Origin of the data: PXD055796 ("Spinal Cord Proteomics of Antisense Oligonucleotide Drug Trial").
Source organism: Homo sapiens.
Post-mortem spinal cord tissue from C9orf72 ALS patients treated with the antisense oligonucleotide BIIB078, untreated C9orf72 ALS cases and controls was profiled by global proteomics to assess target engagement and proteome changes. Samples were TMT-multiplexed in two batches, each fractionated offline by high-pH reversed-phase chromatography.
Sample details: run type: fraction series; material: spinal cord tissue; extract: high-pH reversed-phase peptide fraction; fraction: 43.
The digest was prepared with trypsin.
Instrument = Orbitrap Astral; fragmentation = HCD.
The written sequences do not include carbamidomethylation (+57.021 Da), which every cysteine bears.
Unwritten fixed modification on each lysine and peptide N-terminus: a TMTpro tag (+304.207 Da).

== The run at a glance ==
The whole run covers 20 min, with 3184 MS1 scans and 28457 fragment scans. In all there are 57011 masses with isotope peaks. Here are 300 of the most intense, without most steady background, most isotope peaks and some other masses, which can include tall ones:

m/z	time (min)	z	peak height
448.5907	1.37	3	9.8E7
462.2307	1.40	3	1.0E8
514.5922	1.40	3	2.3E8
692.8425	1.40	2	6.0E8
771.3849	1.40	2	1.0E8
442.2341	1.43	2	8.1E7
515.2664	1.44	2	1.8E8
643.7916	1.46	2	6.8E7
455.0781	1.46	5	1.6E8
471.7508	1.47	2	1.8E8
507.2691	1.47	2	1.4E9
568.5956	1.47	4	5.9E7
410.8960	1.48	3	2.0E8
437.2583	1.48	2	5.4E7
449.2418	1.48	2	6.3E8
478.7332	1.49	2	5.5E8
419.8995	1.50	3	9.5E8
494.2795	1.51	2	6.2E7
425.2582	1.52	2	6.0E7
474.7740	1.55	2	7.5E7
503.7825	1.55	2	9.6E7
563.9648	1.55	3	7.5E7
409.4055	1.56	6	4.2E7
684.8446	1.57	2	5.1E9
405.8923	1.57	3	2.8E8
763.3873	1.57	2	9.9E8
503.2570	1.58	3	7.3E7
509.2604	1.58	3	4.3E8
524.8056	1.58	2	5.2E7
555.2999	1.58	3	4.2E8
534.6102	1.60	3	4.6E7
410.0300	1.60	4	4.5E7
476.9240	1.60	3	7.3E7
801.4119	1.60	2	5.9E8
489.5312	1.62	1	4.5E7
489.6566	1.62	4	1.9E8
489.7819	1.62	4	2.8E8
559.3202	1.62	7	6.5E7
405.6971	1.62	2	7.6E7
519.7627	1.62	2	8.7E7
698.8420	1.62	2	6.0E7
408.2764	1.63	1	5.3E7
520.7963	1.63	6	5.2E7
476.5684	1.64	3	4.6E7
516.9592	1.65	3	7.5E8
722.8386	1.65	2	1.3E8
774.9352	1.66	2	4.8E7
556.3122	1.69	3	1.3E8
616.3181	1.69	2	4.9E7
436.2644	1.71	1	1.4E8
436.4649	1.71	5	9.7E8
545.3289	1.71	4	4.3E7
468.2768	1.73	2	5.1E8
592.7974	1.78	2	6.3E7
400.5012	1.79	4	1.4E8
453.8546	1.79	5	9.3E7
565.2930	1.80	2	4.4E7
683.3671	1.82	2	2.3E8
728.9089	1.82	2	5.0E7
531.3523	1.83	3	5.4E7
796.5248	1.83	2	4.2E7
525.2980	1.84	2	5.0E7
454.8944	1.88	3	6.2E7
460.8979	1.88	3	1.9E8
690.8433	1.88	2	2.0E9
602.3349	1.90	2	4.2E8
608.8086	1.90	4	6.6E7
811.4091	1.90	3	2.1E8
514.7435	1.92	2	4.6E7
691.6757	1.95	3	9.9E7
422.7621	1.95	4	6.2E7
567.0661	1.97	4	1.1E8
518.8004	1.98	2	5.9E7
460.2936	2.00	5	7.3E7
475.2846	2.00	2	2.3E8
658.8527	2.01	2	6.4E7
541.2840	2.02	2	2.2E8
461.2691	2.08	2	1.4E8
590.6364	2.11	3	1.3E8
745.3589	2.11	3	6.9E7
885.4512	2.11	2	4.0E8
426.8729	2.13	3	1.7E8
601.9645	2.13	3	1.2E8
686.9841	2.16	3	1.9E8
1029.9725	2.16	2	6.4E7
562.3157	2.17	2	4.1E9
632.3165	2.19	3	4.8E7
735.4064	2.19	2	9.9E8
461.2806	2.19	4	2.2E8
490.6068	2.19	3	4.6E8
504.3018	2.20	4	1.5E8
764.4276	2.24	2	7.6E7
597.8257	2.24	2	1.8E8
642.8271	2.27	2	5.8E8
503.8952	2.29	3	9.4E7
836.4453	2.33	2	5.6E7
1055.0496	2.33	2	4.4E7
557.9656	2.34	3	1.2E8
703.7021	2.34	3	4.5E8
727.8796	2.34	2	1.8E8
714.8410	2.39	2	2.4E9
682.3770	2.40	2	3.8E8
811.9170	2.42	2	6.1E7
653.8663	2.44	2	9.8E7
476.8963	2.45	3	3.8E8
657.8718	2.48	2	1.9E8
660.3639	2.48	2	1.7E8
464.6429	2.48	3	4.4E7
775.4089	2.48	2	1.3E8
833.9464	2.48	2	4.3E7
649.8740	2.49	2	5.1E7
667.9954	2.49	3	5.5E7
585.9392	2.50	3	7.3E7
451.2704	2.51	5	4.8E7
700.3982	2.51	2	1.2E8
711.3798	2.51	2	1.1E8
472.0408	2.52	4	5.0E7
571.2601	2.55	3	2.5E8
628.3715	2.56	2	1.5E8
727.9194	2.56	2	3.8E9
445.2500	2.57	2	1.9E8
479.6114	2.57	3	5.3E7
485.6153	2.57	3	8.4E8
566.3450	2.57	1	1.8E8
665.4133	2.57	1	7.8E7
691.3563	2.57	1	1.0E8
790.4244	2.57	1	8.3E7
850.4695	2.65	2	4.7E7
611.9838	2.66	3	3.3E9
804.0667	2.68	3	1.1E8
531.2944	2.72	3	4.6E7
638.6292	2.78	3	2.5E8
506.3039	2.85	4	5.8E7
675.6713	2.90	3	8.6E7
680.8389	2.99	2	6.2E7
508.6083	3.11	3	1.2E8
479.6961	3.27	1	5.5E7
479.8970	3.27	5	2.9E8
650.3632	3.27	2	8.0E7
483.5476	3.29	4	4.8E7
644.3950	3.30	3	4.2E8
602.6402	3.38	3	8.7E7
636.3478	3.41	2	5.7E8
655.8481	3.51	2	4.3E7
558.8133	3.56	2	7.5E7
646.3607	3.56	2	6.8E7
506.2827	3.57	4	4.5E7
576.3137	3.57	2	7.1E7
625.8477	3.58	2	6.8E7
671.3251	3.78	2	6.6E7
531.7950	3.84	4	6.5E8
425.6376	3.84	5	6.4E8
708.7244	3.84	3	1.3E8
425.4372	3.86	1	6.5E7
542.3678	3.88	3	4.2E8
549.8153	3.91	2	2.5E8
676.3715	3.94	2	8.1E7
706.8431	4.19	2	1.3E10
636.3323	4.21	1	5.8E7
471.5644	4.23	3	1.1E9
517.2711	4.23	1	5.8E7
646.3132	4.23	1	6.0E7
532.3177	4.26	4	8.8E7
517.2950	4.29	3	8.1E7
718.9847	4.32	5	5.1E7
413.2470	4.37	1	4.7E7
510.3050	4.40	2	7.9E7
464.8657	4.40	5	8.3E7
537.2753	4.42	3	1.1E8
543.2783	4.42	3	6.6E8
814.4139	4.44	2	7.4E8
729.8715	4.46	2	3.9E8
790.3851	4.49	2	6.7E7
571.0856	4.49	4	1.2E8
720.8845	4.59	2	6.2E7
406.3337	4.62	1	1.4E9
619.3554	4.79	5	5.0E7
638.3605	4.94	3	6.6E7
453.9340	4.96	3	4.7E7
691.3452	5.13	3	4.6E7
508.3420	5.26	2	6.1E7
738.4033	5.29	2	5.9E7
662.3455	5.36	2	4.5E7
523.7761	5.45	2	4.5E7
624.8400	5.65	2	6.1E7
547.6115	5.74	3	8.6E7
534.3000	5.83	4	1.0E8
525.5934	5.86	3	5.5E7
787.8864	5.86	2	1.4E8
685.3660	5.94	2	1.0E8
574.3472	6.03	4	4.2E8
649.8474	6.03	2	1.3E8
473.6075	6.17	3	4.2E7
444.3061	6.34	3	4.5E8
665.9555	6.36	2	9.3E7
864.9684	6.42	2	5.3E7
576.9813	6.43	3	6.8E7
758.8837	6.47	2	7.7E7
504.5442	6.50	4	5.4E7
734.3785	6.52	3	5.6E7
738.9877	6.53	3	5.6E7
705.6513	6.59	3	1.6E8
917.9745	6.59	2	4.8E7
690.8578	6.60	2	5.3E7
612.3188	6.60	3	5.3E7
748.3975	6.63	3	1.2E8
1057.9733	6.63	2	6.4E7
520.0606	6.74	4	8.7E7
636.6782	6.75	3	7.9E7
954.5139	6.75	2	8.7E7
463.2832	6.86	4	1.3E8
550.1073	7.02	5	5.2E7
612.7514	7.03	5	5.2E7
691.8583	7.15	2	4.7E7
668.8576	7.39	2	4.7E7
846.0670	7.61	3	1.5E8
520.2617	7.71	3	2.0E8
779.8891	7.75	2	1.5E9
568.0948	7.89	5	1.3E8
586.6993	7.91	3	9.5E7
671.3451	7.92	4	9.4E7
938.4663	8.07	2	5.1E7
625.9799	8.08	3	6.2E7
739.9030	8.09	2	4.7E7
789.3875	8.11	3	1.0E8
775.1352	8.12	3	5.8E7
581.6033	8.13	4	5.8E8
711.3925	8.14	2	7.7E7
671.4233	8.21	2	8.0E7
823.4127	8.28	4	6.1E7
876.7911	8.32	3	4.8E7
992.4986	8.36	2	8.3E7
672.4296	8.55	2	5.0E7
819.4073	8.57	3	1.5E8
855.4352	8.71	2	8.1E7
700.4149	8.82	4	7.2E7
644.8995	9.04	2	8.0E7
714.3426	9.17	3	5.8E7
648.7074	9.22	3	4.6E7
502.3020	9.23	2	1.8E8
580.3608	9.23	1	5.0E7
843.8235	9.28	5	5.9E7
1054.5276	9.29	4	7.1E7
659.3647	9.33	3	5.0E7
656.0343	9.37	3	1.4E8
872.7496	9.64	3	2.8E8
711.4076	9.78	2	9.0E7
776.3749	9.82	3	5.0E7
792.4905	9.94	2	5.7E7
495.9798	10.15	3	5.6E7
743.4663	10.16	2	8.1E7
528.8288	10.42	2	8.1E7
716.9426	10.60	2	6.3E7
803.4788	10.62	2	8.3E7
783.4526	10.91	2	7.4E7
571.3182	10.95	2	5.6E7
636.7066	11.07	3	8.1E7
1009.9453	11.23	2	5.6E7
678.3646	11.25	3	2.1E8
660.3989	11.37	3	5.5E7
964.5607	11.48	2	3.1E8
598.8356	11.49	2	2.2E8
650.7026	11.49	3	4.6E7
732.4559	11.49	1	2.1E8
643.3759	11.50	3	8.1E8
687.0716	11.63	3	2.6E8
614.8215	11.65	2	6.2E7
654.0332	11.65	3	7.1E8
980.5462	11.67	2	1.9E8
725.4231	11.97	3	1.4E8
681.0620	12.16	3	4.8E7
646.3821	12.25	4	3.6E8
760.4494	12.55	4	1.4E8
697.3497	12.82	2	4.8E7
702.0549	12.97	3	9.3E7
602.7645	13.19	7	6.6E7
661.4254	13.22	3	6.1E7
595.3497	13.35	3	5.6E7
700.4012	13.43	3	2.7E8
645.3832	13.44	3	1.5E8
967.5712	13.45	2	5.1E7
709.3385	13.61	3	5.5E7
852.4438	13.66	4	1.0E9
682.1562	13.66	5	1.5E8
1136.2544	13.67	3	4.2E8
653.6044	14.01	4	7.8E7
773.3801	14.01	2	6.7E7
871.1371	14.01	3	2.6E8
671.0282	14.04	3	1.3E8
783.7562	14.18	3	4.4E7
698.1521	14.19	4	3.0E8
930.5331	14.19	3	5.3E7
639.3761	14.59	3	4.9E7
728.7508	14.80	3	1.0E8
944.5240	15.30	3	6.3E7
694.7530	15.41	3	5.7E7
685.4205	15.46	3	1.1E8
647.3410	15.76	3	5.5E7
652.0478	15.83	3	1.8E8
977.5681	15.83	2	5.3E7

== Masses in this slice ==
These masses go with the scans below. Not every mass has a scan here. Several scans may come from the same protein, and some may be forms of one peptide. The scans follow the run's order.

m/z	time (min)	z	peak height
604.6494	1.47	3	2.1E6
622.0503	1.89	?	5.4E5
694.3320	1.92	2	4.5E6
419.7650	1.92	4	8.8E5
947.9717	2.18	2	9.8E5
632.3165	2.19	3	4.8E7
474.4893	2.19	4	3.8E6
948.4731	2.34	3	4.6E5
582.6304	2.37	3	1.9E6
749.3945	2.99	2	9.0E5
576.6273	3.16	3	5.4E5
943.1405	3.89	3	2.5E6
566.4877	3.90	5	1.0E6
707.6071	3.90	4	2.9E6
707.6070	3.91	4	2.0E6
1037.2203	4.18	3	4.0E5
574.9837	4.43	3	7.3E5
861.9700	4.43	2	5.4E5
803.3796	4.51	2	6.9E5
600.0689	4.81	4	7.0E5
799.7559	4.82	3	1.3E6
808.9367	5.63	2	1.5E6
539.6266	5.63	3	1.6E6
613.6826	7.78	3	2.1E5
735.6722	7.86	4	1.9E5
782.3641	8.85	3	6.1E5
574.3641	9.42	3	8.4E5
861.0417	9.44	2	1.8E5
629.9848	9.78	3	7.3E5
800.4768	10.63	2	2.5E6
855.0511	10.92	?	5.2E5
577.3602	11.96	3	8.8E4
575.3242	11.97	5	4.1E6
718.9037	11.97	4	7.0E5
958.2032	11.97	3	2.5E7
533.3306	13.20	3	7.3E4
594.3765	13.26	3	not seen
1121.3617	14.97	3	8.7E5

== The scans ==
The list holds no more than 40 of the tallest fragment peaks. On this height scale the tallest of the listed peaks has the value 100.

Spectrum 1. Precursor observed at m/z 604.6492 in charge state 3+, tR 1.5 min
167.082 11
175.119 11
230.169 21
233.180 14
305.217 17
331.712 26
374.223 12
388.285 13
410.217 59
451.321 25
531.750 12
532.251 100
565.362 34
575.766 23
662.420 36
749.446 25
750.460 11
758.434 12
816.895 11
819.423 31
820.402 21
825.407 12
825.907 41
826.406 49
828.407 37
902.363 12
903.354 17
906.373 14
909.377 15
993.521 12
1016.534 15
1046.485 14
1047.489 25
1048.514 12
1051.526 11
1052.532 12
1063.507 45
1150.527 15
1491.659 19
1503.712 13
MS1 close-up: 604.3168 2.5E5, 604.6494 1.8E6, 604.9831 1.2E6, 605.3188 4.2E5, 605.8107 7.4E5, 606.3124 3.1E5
Putative peptide: RNEDEDSPNK (very strong, 99%)
Protein: Large ribosomal subunit protein eL31 (RPL31, P62899)
Marked peaks:
- 305.217: cleaved tag
- 331.712: y3++
- 410.217: b4++
- 451.321: y1
- 532.251: b6++
- 565.362: y2
- 575.766: b7++
- 662.420: y3
- 749.446: y4
- 819.423: b4
- 993.521: y6
- 1046.485: b6-NH3
- 1063.507: b6
- 1150.527: b7

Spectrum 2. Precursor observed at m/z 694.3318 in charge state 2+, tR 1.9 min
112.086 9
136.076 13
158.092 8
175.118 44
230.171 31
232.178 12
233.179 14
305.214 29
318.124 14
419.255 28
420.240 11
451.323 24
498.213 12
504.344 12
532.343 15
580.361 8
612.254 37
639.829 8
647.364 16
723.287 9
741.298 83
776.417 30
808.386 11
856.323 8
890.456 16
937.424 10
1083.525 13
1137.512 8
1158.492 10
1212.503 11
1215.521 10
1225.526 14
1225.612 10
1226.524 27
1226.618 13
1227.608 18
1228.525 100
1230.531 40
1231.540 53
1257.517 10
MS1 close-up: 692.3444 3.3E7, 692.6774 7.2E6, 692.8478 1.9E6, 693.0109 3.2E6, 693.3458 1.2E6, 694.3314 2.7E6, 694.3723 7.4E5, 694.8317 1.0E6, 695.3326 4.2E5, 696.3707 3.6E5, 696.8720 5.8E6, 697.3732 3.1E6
Putative peptide: NLDENYCR (very strong, 99%)
Protein: Plasminogen (PLG, P00747)
Marked peaks:
- 112.086: immonium R-NH3
- 136.076: immonium Y
- 158.092: y1-NH3
- 175.118: y1
- 305.214: cleaved tag
- 318.124: y2-NH3
- 419.255: b1
- 498.213: y3
- 504.344: a2
- 532.343: b2
- 612.254: y4
- 647.364: b3
- 723.287: y5-H2O
- 741.298: y5
- 776.417: b4
- 856.323: y6
- 890.456: b5

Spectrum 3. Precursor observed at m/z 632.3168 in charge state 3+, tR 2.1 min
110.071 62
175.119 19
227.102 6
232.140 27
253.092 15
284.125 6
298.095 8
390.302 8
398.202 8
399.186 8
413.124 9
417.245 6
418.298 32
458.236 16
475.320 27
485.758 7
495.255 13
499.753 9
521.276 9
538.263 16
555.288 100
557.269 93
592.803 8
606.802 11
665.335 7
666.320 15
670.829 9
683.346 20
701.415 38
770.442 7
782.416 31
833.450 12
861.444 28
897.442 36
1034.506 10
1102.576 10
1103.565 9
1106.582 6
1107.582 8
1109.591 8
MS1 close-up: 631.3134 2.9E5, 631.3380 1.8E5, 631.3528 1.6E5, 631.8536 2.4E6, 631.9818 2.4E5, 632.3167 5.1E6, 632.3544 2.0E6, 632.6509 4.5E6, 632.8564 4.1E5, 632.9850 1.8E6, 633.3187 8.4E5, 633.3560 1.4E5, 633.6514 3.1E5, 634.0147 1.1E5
Putative peptide: IGPECHDVQPPEGR (very strong, 99%)
Protein: Pleckstrin homology domain-containing family B member 1 (PLEKHB1, Q9UF11)
Marked peaks:
- 110.071: immonium H
- 175.119: y1
- 227.102: int PE
- 232.140: y2
- 253.092: int HD
- 284.125: int GPE
- 298.095: int CH
- 390.302: a1
- 413.124: int CHD
- 418.298: b1
- 458.236: y4
- 475.320: b2
- 499.753: b6++
- 538.263: y5-NH3
- 555.288: y5
- 557.269: b7++
- 606.802: b8++
- 665.335: y6-H2O
- 666.320: y6-NH3
- 670.829: b9++
- 683.346: y6
- 701.415: b4
- 782.416: y7
- 833.450: a5
- 861.444: b5
- 897.442: y8
- 1034.506: y9

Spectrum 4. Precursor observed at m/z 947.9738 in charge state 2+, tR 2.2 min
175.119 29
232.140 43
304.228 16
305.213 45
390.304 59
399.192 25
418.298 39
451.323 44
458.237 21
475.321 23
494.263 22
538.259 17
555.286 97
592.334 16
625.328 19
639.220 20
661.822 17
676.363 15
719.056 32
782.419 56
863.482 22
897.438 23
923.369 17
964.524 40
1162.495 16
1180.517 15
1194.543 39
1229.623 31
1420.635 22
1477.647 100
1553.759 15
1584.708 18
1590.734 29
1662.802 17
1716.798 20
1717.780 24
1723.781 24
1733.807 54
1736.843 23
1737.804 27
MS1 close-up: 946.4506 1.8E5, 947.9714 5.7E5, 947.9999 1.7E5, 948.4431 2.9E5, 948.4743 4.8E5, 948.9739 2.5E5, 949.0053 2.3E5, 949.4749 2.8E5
The same neutral mass as scan 3, in a different charge state and at about the same time. Shared peaks include that scan's b1, b2, y1, y2, y4, y5, y7 and y8.
Putative peptide: IGPECHDVQPPEGR (very strong, 99%)
Protein: Pleckstrin homology domain-containing family B member 1 (PLEKHB1, Q9UF11)
Marked peaks:
- 175.119: y1
- 232.140: y2
- 305.213: cleaved tag
- 390.304: a1
- 418.298: b1
- 458.237: y4
- 475.321: b2
- 538.259: y5-NH3
- 555.286: y5
- 639.220: int PECHD
- 661.822: b9-H2O++
- 782.419: y7
- 897.438: y8
- 1194.543: y10
- 1420.635: y12
- 1477.647: y13

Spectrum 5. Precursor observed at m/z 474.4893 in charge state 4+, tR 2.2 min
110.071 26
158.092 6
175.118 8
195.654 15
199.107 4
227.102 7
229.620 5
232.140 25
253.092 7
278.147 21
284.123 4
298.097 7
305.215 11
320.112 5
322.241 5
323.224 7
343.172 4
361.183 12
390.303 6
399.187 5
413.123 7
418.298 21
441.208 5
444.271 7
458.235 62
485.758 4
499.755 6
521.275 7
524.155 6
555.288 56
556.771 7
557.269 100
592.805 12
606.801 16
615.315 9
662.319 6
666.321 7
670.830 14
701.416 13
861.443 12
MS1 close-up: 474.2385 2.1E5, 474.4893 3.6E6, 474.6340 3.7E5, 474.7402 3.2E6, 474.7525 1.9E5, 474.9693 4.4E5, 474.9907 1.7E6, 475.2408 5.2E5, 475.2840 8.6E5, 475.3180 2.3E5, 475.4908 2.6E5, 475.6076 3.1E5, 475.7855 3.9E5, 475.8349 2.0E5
The same neutral mass as scan 3, at another charge and at about the same time. The peaks in common include that scan's b6++, b7++, b8++, b9++, y1, y2, y4 and y5.
Putative peptide: IGPECHDVQPPEGR (very strong, 99%)
Protein: Pleckstrin homology domain-containing family B member 1 (PLEKHB1, Q9UF11)
Marked peaks:
- 110.071: immonium H
- 158.092: y1-NH3
- 175.118: y1
- 199.107: int PE-CO
- 227.102: int PE
- 229.620: y4++
- 232.140: y2
- 253.092: int HD
- 278.147: y5++
- 284.123: int GPE
- 298.097: int CH
- 305.215: cleaved tag
- 343.172: y3-H2O
- 361.183: y3
- 390.303: a1
- 413.123: int CHD
- 418.298: b1
- 441.208: y4-NH3
- 458.235: y4
- 499.755: b6++
- 555.288: y5
- 557.269: b7++
- 606.801: b8++
- 662.319: b9-NH3++
- 666.321: y6-NH3
- 670.830: b9++
- 701.416: b4
- 861.443: b5

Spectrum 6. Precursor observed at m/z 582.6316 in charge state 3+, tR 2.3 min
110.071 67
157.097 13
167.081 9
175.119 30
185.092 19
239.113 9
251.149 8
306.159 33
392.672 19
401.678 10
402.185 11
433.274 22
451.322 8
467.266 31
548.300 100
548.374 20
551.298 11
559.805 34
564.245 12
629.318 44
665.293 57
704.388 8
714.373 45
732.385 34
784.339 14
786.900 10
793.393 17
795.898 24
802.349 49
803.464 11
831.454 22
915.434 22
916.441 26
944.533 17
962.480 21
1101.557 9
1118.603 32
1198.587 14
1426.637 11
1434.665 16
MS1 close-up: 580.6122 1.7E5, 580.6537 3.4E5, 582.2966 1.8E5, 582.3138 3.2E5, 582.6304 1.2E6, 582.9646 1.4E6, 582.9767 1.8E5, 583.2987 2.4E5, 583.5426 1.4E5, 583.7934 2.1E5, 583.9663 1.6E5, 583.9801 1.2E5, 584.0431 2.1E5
Putative peptide: QDPSVLHTEEMR (very strong, 99%)
Protein: Putative protein FAM10A5 (ST13P5, Q8NFI4) (or a close relative)
Marked peaks:
- 110.071: immonium H
- 157.097: int PS-CO
- 167.081: int PS-H2O
- 175.119: y1
- 185.092: int PS
- 239.113: int HT
- 251.149: int LH
- 306.159: y2
- 392.672: y6-H2O++
- 401.678: y6++
- 433.274: b1
- 548.300: b2
- 564.245: y4
- 665.293: y5
- 704.388: a4
- 714.373: b4-H2O
- 732.385: b4
- 784.339: y6-H2O
- 802.349: y6
- 803.464: a5
- 831.454: b5
- 915.434: y7
- 944.533: b6
- 1198.587: y10

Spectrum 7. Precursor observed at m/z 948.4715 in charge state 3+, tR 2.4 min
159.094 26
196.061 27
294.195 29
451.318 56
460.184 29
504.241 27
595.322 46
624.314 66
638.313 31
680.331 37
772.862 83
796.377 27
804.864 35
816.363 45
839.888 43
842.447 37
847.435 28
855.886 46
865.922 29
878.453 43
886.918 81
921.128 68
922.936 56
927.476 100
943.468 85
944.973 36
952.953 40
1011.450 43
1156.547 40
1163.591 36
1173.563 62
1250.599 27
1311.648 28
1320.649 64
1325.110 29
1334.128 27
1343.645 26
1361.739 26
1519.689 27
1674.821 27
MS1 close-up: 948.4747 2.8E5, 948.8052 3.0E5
Putative peptide: QAQQDRDEM(+15.99)ADEVANGNLSK (weak, 60%)
Protein: Myosin-14 (MYH14, Q7Z406), if the peptide is right
Marked peaks:
- 451.318: y1
- 638.313: b8++
- 804.864: b11++
- 1011.450: b15++

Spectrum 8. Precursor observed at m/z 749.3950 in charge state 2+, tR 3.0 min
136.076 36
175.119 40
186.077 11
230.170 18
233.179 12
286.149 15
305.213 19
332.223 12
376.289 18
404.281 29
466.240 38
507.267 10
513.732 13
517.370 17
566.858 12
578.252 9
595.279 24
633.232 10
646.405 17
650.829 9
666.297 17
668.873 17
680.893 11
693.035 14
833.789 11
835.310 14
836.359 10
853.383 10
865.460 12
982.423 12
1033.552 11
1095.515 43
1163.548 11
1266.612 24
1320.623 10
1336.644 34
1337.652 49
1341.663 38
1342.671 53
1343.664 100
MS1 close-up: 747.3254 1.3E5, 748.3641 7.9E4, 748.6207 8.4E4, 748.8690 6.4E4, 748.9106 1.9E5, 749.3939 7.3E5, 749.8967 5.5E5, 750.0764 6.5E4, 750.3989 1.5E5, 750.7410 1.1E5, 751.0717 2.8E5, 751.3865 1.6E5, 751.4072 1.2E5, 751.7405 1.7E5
Putative peptide: VLEQEEYQR (very strong, 99%)
Protein: Myosin-14 (MYH14, Q7Z406)
Marked peaks:
- 136.076: immonium Y
- 175.119: y1
- 286.149: y2-NH3
- 305.213: cleaved tag
- 376.289: a1
- 404.281: b1
- 466.240: y3
- 517.370: b2
- 578.252: y4-NH3
- 595.279: y4
- 646.405: b3

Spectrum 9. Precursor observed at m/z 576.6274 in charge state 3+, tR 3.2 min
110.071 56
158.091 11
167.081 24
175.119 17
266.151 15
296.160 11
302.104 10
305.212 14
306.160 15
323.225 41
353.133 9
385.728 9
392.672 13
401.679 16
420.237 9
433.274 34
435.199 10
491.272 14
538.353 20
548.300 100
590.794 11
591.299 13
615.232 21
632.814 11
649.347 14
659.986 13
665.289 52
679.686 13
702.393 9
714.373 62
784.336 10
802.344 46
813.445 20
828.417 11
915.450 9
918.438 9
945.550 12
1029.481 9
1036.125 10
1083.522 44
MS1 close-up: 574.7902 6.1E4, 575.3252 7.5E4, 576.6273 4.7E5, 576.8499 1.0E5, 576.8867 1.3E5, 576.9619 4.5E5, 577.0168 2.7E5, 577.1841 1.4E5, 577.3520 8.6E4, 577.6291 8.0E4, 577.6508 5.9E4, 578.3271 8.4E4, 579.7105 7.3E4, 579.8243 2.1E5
Against scan 6, the neutral mass is about 18.01 Da lighter. Recurring here: that scan's b1, b2, y1, y2, y5, y6, y6++ and y7. Moved by the same mass: that scan's b4 to 714.373, b5 to 813.445.
Putative peptide: QDPS(-18.01)VLHTEEMR (strong, 85%)
Protein: Putative protein FAM10A5 (ST13P5, Q8NFI4) (or a close relative)
Marked peaks:
- 110.071: immonium H
- 158.091: y1-NH3
- 167.081: int PS(-18.01)
- 175.119: y1
- 266.151: int PS(-18.01)V
- 305.212: cleaved tag
- 306.160: y2
- 392.672: y6-H2O++
- 401.679: y6++
- 433.274: b1
- 435.199: y3
- 548.300: b2
- 590.794: y10++
- 591.299: y10++ M+1
- 665.289: y5
- 714.373: b4
- 784.336: y6-H2O
- 802.344: y6
- 813.445: b5
- 915.450: y7
- 1083.522: y9

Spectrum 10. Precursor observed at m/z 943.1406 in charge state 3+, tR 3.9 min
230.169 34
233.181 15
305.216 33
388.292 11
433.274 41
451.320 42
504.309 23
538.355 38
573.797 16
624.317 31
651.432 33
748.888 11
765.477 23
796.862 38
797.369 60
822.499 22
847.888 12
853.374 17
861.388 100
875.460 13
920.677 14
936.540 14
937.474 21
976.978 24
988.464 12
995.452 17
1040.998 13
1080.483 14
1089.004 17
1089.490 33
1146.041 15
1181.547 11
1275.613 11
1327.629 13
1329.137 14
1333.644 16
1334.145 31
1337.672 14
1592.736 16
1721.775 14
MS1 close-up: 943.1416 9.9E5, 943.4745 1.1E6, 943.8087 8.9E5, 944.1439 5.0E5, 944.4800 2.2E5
Putative peptide: QAQQDRDEMADEVANGNLSK (very strong, 99%)
Protein: Myosin-14 (MYH14, Q7Z406)
Marked peaks:
- 305.216: cleaved tag
- 433.274: b1
- 451.320: y1
- 504.309: b2
- 538.355: y2
- 573.797: b7++
- 651.432: y3
- 765.477: y4
- 796.862: b11++
- 797.369: b11++ M+1
- 822.499: y5
- 861.388: b12++
- 875.460: b5
- 936.540: y6
- 937.474: precursor-NH3+++
- 976.978: y15++
- 1080.483: b17-NH3++
- 1089.004: b17++
- 1275.613: b8
- 1592.736: b11
- 1721.775: b12

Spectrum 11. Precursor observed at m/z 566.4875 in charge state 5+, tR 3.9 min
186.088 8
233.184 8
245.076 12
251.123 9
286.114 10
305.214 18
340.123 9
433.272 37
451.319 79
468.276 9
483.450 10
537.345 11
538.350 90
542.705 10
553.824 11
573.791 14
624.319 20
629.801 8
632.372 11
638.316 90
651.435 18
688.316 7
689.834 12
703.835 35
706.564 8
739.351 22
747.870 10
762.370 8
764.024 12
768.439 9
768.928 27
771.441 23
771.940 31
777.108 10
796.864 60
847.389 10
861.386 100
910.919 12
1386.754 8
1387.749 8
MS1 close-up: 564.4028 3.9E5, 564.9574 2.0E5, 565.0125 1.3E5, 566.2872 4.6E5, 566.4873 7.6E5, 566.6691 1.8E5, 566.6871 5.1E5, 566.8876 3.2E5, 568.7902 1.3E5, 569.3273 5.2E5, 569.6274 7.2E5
Putative peptide: QAQQDRDEMADEVANGNLSK with an M+1 precursor (very strong, 98%)
Protein: Myosin-14 (MYH14, Q7Z406)
Marked peaks:
- 186.088: int AN
- 245.076: int DE
- 286.114: int NGN
- 305.214: cleaved tag
- 433.272: b1
- 451.319: y1
- 538.350: y2
- 553.824: y8++
- 573.791: b7++
- 629.801: b8-NH3++
- 632.372: b3
- 638.316: b8++
- 651.435: y3
- 703.835: b9++
- 739.351: b10++
- 796.864: b11++
- 861.386: b12++
- 910.919: b13++

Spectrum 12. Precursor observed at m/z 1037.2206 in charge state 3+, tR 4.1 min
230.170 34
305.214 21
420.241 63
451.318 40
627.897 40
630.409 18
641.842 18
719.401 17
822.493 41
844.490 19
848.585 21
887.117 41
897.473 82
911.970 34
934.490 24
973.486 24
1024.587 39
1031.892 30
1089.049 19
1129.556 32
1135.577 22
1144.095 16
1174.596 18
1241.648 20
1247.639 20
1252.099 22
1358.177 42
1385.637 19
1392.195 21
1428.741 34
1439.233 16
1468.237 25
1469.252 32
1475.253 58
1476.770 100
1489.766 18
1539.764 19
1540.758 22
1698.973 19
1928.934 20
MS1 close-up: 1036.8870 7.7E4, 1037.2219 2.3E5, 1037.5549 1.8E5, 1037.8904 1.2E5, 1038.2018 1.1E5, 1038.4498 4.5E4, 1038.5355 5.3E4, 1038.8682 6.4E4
Putative peptide: DKGDEEEEGEEKLEEK (very strong, 99%)
Protein: Calnexin (CANX, P27824)
Marked peaks:
- 305.214: cleaved tag
- 420.241: b1
- 451.318: y1
- 627.897: y5++
- 641.842: b6++
- 822.493: y4
- 897.473: y15+++
- 1024.587: b4
- 1129.556: y14++
- 1135.577: b12-H2O++
- 1540.758: b8

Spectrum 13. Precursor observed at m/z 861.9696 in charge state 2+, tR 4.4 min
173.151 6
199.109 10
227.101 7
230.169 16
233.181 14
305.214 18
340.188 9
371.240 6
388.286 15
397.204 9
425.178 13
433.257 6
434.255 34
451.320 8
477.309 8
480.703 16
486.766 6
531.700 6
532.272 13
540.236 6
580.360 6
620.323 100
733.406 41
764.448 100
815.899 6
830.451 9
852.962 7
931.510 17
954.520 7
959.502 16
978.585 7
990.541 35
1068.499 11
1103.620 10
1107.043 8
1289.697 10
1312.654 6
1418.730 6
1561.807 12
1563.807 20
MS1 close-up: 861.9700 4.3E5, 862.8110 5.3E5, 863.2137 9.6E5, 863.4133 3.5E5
Putative peptide: EADLPEPSEK (very strong, 99%)
Protein: Microtubule-associated protein tau (MAPT, P10636)
Marked peaks:
- 199.109: int PE-CO
- 227.101: int PE
- 305.214: cleaved tag
- 340.188: int LPE
- 434.255: b1
- 451.320: y1
- 486.766: y6-H2O++
- 580.360: y2
- 620.323: b3
- 733.406: b4
- 764.448: y4
- 830.451: b5
- 852.962: precursor-H2O++
- 931.510: a6
- 959.502: b6
- 990.541: y6
- 1103.620: y7
- 1289.697: y9

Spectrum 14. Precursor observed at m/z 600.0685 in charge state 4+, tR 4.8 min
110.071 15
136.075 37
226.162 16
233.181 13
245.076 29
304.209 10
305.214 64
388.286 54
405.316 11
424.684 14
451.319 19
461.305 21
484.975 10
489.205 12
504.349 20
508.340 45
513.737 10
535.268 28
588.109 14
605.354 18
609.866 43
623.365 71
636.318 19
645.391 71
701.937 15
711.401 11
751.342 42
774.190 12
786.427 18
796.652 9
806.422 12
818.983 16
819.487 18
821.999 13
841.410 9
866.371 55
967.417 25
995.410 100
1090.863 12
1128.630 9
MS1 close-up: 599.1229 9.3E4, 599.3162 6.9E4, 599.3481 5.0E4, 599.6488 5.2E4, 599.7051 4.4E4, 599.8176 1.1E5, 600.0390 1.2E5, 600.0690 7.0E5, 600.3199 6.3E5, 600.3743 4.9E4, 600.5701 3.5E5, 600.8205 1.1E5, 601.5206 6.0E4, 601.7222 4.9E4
Putative peptide: DDTDDEIAKYDGK (very strong, 99%)
Protein: Calnexin (CANX, P27824)
Marked peaks:
- 136.075: immonium Y
- 226.162: y1++
- 245.076: int DE
- 305.214: cleaved tag
- 451.319: y1
- 504.349: int AK
- 508.340: y2
- 535.268: b2
- 605.354: y3-H2O
- 609.866: y5++
- 623.365: y3
- 636.318: b3
- 645.391: y6++
- 701.937: y7++
- 711.401: int KYD
- 751.342: b4
- 786.427: y4
- 806.422: b9++
- 866.371: b5
- 967.417: a6
- 995.410: b6

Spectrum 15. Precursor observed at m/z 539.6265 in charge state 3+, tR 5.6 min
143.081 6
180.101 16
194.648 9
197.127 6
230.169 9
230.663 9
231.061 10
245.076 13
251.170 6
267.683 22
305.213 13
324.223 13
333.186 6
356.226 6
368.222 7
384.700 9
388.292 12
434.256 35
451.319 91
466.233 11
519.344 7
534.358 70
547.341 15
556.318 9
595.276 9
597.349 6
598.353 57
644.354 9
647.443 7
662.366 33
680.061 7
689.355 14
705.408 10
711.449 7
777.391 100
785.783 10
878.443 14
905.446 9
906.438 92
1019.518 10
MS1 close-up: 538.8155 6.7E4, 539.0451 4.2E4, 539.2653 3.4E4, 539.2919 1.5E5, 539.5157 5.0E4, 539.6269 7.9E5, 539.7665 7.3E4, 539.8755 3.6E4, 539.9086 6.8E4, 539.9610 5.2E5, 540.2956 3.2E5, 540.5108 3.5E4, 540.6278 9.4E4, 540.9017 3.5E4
Putative peptide: ELDDELM(+15.99)K (very strong, 99%)
Protein: Ketimine reductase mu-crystallin (CRYM, Q14894)
Marked peaks:
- 231.061: int DD
- 245.076: int DE
- 305.213: cleaved tag
- 324.223: y3-CH4SO++
- 356.226: y3++
- 434.256: b1
- 451.319: y1
- 519.344: a2
- 534.358: y2-CH4SO
- 547.341: b2
- 598.353: y2
- 644.354: b3-H2O
- 647.443: y3-CH4SO
- 662.366: b3
- 777.391: b4
- 878.443: a5
- 906.438: b5
- 1019.518: b6

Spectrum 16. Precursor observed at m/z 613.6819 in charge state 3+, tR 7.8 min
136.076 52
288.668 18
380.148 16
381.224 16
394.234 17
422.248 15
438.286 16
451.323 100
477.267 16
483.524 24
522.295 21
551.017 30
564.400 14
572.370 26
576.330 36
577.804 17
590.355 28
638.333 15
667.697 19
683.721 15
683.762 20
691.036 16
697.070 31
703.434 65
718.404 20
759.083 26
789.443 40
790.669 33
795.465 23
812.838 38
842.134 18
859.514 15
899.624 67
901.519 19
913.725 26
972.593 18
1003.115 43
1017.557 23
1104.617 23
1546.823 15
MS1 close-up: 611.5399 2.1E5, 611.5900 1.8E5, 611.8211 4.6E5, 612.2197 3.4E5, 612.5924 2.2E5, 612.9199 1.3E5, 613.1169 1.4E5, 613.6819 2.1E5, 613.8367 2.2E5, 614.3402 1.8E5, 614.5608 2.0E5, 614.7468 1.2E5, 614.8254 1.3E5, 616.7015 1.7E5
Putative peptide: DGVNVVEEEIK (very strong, 99%)
Protein: BMP-2-inducible protein kinase (BMP2K, Q9NSY1)
Marked peaks:
- 451.323: y1
- 477.267: b2
- 564.400: y2
- 576.330: b3
- 789.443: b5
- 1017.557: b7

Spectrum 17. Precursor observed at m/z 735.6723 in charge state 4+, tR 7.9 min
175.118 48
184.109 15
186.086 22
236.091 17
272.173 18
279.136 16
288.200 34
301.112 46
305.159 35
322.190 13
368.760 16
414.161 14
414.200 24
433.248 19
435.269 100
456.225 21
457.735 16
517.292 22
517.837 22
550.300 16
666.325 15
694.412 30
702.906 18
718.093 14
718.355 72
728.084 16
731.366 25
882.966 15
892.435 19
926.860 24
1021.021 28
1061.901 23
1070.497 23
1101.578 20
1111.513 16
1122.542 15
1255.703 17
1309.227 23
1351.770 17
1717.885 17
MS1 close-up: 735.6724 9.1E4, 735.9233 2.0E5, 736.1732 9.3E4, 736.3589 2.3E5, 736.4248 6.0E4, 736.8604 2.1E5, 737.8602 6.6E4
Putative peptide: KPPMIDNPSYQGIWKPR (moderate, 70%)
Protein: Calnexin (CANX, P27824), if the peptide is right
Marked peaks:
- 175.118: y1
- 272.173: y2
- 702.906: b7++
- 882.966: y12++
- 1351.770: y8

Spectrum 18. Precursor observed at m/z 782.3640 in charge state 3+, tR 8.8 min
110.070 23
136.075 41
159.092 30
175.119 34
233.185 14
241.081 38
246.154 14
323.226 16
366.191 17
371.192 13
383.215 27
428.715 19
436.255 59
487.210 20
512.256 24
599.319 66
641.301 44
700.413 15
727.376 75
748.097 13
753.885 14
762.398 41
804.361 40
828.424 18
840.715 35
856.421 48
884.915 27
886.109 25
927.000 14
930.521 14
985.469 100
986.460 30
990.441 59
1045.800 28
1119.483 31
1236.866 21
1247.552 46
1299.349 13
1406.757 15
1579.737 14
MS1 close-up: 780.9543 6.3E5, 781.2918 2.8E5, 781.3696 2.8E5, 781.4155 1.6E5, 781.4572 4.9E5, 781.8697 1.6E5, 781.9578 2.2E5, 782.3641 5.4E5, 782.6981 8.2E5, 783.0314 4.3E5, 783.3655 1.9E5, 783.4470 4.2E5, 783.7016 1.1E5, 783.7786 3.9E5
Putative peptide: MYQEEIQEWYEEHAR (very strong, 99%)
Protein: Two pore channel protein 1 (TPCN1, Q9ULQ1)
Marked peaks:
- 110.070: immonium H
- 136.075: immonium Y
- 159.092: immonium W
- 175.119: y1
- 246.154: y2
- 366.191: y3-NH3
- 371.192: int EIQ
- 383.215: y3
- 436.255: b1
- 487.210: y7-NH3++
- 512.256: y4
- 599.319: b2
- 641.301: y5
- 727.376: b3
- 804.361: y6
- 828.424: a4
- 856.421: b4
- 985.469: b5
- 990.441: y7
- 1119.483: y8
- 1247.552: y9

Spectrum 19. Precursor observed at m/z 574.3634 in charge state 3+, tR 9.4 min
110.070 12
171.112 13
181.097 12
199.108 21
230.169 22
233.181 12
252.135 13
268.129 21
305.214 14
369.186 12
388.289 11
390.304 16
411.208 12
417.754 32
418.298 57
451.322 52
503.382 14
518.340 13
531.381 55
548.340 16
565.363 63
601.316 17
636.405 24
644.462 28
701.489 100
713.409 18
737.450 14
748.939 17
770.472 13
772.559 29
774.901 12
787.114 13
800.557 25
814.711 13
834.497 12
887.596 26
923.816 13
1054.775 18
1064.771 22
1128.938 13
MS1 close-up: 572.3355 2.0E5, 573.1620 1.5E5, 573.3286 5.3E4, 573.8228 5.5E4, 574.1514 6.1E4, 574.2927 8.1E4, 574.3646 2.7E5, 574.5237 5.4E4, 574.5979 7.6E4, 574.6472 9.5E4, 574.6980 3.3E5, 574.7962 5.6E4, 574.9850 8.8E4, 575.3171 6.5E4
Putative peptide: LILGVSPTANK (very strong, 99%)
Protein: Mitochondrial import inner membrane translocase subunit TIM14 (DNAJC19, Q96DA6)
Marked peaks:
- 171.112: int LG
- 181.097: int PT-H2O
- 199.108: int PT
- 305.214: cleaved tag
- 390.304: a1
- 417.754: y5++
- 418.298: b1
- 451.322: y1
- 503.382: a2
- 531.381: b2
- 548.340: y2-NH3
- 565.363: y2
- 636.405: y3
- 644.462: b3
- 701.489: b4
- 737.450: y4
- 772.559: a5
- 800.557: b5
- 834.497: y5
- 887.596: b6

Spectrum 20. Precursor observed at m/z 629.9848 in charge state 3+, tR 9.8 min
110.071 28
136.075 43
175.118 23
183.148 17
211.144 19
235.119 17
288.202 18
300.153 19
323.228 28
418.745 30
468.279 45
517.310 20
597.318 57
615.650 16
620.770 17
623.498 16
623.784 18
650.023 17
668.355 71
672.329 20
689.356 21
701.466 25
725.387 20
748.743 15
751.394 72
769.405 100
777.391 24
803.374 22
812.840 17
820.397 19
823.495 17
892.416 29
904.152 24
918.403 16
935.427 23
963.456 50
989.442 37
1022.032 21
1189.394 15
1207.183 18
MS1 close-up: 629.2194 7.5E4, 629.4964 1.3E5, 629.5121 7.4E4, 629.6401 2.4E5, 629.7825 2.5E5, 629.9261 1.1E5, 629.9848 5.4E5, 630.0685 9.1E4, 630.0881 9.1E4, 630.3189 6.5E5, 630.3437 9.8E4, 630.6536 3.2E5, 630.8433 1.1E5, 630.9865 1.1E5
Putative peptide: YEATIADMEDR(+0.98)LR (moderate, 70%)
Protein: Myosin-14 (MYH14, Q7Z406), if the peptide is right
Marked peaks:
- 136.075: immonium Y
- 175.118: y1
- 288.202: y2
- 300.153: int IAD
- 468.279: b1
- 597.318: b2
- 668.355: b3
- 672.329: y5-NH3
- 689.356: y5
- 751.394: b4-H2O
- 769.405: b4
- 803.374: y6-NH3
- 820.397: y6
- 918.403: y7-NH3
- 935.427: y7
- 989.442: y8-NH3

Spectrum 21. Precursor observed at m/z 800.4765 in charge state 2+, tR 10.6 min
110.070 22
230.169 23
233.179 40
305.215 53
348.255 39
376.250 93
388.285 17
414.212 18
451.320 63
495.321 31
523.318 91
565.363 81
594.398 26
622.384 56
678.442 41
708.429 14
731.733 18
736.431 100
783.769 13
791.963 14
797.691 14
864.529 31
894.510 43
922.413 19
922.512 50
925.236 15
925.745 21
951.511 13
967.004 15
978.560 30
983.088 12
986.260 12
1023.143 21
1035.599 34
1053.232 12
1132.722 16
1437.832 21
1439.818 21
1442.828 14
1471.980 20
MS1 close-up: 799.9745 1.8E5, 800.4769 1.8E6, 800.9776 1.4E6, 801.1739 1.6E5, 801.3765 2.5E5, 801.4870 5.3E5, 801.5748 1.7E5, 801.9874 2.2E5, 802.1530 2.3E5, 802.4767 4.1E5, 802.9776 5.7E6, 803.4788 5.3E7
Putative peptide: AFVNWINK (very strong, 99%)
Protein: Plastin-3 (PLS3, P13797) (or a close relative)
Marked peaks:
- 305.215: cleaved tag
- 348.255: a1
- 376.250: b1
- 414.212: int NWI
- 451.320: y1
- 495.321: a2
- 523.318: b2
- 565.363: y2
- 594.398: a3
- 622.384: b3
- 678.442: y3
- 736.431: b4
- 791.963: precursor-NH3++
- 864.529: y4
- 894.510: a5
- 922.512: b5
- 978.560: y5
- 1035.599: b6

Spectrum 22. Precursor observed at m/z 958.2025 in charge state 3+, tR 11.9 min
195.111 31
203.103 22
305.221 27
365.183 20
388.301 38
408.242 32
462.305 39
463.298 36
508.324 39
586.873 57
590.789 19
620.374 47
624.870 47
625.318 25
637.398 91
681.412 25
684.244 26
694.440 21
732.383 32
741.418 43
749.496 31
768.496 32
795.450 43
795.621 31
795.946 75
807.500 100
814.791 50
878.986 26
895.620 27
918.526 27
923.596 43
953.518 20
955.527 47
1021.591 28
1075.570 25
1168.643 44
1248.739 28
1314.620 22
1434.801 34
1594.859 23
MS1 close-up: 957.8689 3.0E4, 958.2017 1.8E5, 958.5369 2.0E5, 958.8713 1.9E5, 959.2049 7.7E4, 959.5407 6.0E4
Putative peptide: WKPPMIDNPSYQGIWK (strong, 90%)
Protein: Calnexin (CANX, P27824)
Marked peaks:
- 195.111: int PP
- 462.305: b2++
- 463.298: a1
- 620.374: y2-NH3
- 624.870: b5++
- 637.398: y2
- 681.412: b6++
- 795.946: b8++
- 807.500: y4
- 878.986: b10-H2O++
- 918.526: y5-NH3
- 923.596: b2
- 1168.643: y7-NH3
- 1248.739: b5

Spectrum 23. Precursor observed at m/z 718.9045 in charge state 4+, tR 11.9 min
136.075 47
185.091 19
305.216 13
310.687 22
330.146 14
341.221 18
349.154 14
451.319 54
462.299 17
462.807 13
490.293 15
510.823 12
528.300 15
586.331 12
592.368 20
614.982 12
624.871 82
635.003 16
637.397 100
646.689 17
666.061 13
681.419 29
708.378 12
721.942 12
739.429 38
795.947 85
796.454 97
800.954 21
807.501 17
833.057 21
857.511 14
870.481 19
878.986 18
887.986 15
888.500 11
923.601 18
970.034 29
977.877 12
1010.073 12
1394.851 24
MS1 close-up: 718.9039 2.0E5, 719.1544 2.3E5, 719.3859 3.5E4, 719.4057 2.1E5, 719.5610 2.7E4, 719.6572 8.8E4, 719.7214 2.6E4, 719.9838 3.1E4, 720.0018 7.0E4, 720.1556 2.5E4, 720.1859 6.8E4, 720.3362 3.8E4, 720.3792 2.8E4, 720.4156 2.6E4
Same neutral mass as scan 22, in a different charge state and at about the same time. Recurring here: scan 22's b2, b2++, b5++, b6++, b8++, y2 and y4.
Putative peptide: WKPPMIDNPSYQGIWK (very strong, 99%)
Protein: Calnexin (CANX, P27824)
Marked peaks:
- 136.075: immonium Y
- 185.091: int PS
- 305.216: cleaved tag
- 310.687: y2-NH3++
- 451.319: y1
- 462.299: b2++
- 510.823: b3++
- 624.871: b5++
- 637.397: y2
- 681.419: b6++
- 795.947: b8++
- 796.454: b8++ M+1
- 807.501: y4
- 878.986: b10-H2O++
- 887.986: b10++
- 923.601: b2

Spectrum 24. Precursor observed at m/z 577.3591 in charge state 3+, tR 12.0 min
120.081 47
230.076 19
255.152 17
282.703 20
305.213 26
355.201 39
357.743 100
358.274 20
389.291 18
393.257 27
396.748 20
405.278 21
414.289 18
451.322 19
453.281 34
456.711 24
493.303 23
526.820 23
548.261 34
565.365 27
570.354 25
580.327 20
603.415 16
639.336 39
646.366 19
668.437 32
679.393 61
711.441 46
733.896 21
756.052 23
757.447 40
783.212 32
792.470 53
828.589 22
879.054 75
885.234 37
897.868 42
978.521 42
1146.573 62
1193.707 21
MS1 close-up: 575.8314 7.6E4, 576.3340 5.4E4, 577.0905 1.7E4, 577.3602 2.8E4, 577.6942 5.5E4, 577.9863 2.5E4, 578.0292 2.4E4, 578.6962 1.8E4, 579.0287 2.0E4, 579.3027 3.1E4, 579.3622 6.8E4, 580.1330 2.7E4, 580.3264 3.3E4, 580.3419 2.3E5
Putative peptide: STSVILFLNK (very strong, 99%)
Protein: Guanine nucleotide-binding protein subunit alpha-15 (GNA15, P30679)
Marked peaks:
- 120.081: immonium F
- 305.213: cleaved tag
- 451.322: y1
- 493.303: b2
- 565.365: y2
- 580.327: b3
- 679.393: b4
- 792.470: b5

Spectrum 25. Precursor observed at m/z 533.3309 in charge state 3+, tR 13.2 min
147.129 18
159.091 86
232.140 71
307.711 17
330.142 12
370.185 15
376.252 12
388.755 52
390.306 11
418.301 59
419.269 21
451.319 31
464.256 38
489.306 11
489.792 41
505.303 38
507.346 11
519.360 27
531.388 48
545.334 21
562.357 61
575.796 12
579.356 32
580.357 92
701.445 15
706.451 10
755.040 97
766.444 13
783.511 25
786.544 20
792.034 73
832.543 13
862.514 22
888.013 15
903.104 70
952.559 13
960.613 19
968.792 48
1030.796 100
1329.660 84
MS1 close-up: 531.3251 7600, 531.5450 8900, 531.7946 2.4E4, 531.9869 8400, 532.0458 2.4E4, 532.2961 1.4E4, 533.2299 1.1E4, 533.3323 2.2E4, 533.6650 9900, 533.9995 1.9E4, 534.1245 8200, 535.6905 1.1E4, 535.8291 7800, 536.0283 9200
Putative peptide: LLTSLWEK (moderate, 80%)
Protein: Focadhesin (FOCAD, Q5VW36), if the peptide is right
Marked peaks:
- 159.091: immonium W
- 390.306: a1
- 418.301: b1
- 451.319: y1
- 531.388: b2
- 562.357: y2-H2O
- 580.357: y2
- 701.445: b4-H2O
- 766.444: y3
- 832.543: b5
- 862.514: y4-NH3

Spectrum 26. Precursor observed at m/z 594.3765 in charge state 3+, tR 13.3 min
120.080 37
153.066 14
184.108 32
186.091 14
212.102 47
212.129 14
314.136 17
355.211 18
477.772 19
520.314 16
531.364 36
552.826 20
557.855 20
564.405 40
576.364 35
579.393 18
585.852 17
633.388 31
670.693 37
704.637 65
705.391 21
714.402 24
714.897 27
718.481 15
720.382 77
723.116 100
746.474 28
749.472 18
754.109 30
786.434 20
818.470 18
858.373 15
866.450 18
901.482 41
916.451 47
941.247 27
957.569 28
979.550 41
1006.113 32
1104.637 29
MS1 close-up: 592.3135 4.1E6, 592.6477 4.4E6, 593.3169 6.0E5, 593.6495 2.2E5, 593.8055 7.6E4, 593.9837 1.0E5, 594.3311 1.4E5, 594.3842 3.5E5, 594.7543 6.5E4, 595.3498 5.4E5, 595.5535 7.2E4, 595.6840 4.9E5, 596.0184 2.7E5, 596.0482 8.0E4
Putative peptide: TVAGIPNFILK (very strong, 99%)
Protein: Focadhesin (FOCAD, Q5VW36)
Marked peaks:
- 120.080: immonium F
- 564.405: y2
- 576.364: b3
- 633.388: b4
- 718.481: a5
- 746.474: b5
- 957.569: b7
- 1104.637: b8

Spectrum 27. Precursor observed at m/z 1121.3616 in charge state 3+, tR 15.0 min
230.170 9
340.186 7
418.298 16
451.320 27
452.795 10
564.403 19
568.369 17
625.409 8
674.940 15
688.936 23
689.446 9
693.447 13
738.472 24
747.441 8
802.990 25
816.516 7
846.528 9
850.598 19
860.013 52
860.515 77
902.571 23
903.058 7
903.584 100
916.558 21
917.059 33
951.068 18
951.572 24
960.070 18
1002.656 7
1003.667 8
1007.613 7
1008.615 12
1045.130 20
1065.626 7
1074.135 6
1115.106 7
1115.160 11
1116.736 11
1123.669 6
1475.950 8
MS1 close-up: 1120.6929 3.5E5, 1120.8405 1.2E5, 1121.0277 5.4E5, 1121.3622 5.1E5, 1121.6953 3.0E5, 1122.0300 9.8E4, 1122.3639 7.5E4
Putative peptide: IKPSTLQVENISIGGVLVPLELK with an M+2 precursor (very strong, 99%)
Protein: CB1 cannabinoid receptor-interacting protein 1 (CNRIP1, Q96F85)
Marked peaks:
- 340.186: int PLE
- 418.298: b1
- 451.320: y1
- 564.403: y2
- 568.369: b5++
- 688.936: b7++
- 693.447: y3
- 738.472: b8++
- 802.990: b9++
- 850.598: b2
- 860.013: b10++
- 860.515: b10++ M+1
- 903.584: y5
- 916.558: b11++
- 917.059: b11++ M+1
- 951.068: b12-H2O++
- 951.572: b12-NH3++
- 960.070: b12++
- 1002.656: y6
- 1003.667: y6 M+1
- 1007.613: b13-H2O++
- 1045.130: b14++
- 1475.950: b8

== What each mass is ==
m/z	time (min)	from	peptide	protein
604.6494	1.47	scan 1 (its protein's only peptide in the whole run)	RNEDEDSPNK	RPL31 (rests on one peptide)
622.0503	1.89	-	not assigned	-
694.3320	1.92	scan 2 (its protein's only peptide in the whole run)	NLDENYCR	PLG (rests on one peptide)
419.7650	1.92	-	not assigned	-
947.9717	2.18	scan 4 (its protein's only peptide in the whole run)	IGPECHDVQPPEGR	PLEKHB1 (rests on one peptide)
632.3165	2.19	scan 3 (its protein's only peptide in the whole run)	IGPECHDVQPPEGR	PLEKHB1 (rests on one peptide)
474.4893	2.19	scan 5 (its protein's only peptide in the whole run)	IGPECHDVQPPEGR	PLEKHB1 (rests on one peptide)
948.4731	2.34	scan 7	QAQQDRDEM(+15.99)ADEVANGNLSK (uncertain)	MYH14, if the peptide is right
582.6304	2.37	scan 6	QDPSVLHTEEMR	ST13P5 (or a close relative)
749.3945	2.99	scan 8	VLEQEEYQR	MYH14
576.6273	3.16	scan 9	QDPS(-18.01)VLHTEEMR	ST13P5 (or a close relative)
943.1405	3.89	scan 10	QAQQDRDEMADEVANGNLSK	MYH14
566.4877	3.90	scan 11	QAQQDRDEMADEVANGNLSK with an M+1 precursor	MYH14
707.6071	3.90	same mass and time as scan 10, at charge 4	QAQQDRDEMADEVANGNLSK	MYH14
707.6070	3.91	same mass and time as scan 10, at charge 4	QAQQDRDEMADEVANGNLSK	MYH14
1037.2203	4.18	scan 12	DKGDEEEEGEEKLEEK	CANX
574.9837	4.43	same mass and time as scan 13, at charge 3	EADLPEPSEK	MAPT
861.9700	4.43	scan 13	EADLPEPSEK	MAPT
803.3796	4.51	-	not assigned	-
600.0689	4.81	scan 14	DDTDDEIAKYDGK	CANX
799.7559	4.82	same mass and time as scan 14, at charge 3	DDTDDEIAKYDGK	CANX
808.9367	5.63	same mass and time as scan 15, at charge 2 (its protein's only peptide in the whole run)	ELDDELM(+15.99)K	CRYM (rests on one peptide)
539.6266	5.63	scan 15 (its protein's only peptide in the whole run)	ELDDELM(+15.99)K	CRYM (rests on one peptide)
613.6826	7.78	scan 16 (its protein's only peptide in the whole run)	DGVNVVEEEIK	BMP2K (rests on one peptide)
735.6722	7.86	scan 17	KPPMIDNPSYQGIWKPR (uncertain)	CANX, if the peptide is right
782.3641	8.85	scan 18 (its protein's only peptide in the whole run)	MYQEEIQEWYEEHAR	TPCN1 (rests on one peptide)
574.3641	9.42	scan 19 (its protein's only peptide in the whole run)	LILGVSPTANK	DNAJC19 (rests on one peptide)
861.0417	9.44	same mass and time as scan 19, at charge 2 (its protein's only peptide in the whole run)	LILGVSPTANK	DNAJC19 (rests on one peptide)
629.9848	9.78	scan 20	YEATIADMEDR(+0.98)LR (uncertain)	MYH14, if the peptide is right
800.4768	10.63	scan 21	AFVNWINK	PLS3 (or a close relative)
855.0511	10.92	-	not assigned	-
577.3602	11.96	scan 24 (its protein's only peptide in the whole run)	STSVILFLNK	GNA15 (rests on one peptide)
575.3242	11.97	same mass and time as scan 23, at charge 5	WKPPMIDNPSYQGIWK	CANX
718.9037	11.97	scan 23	WKPPMIDNPSYQGIWK	CANX
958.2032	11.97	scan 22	WKPPMIDNPSYQGIWK	CANX
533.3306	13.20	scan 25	LLTSLWEK (uncertain)	FOCAD, if the peptide is right
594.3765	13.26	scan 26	TVAGIPNFILK	FOCAD
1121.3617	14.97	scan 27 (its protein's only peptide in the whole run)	IKPSTLQVENISIGGVLVPLELK with an M+2 precursor	CNRIP1 (rests on one peptide)

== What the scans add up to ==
- Scans 8, 10 and 11: 2 peptides of Myosin-14 (MYH14, Q7Z406). These scans cover residues 512-520 and 1722-1741 of its 1995 residues. Scans 7 and 20 may belong here too.
- Scans 12, 14, 22 and 23: 3 peptides of Calnexin (CANX, P27824). These scans cover residues 91-103, 383-398 and 536-551 of its 592 residues. Scan 17 may belong here too.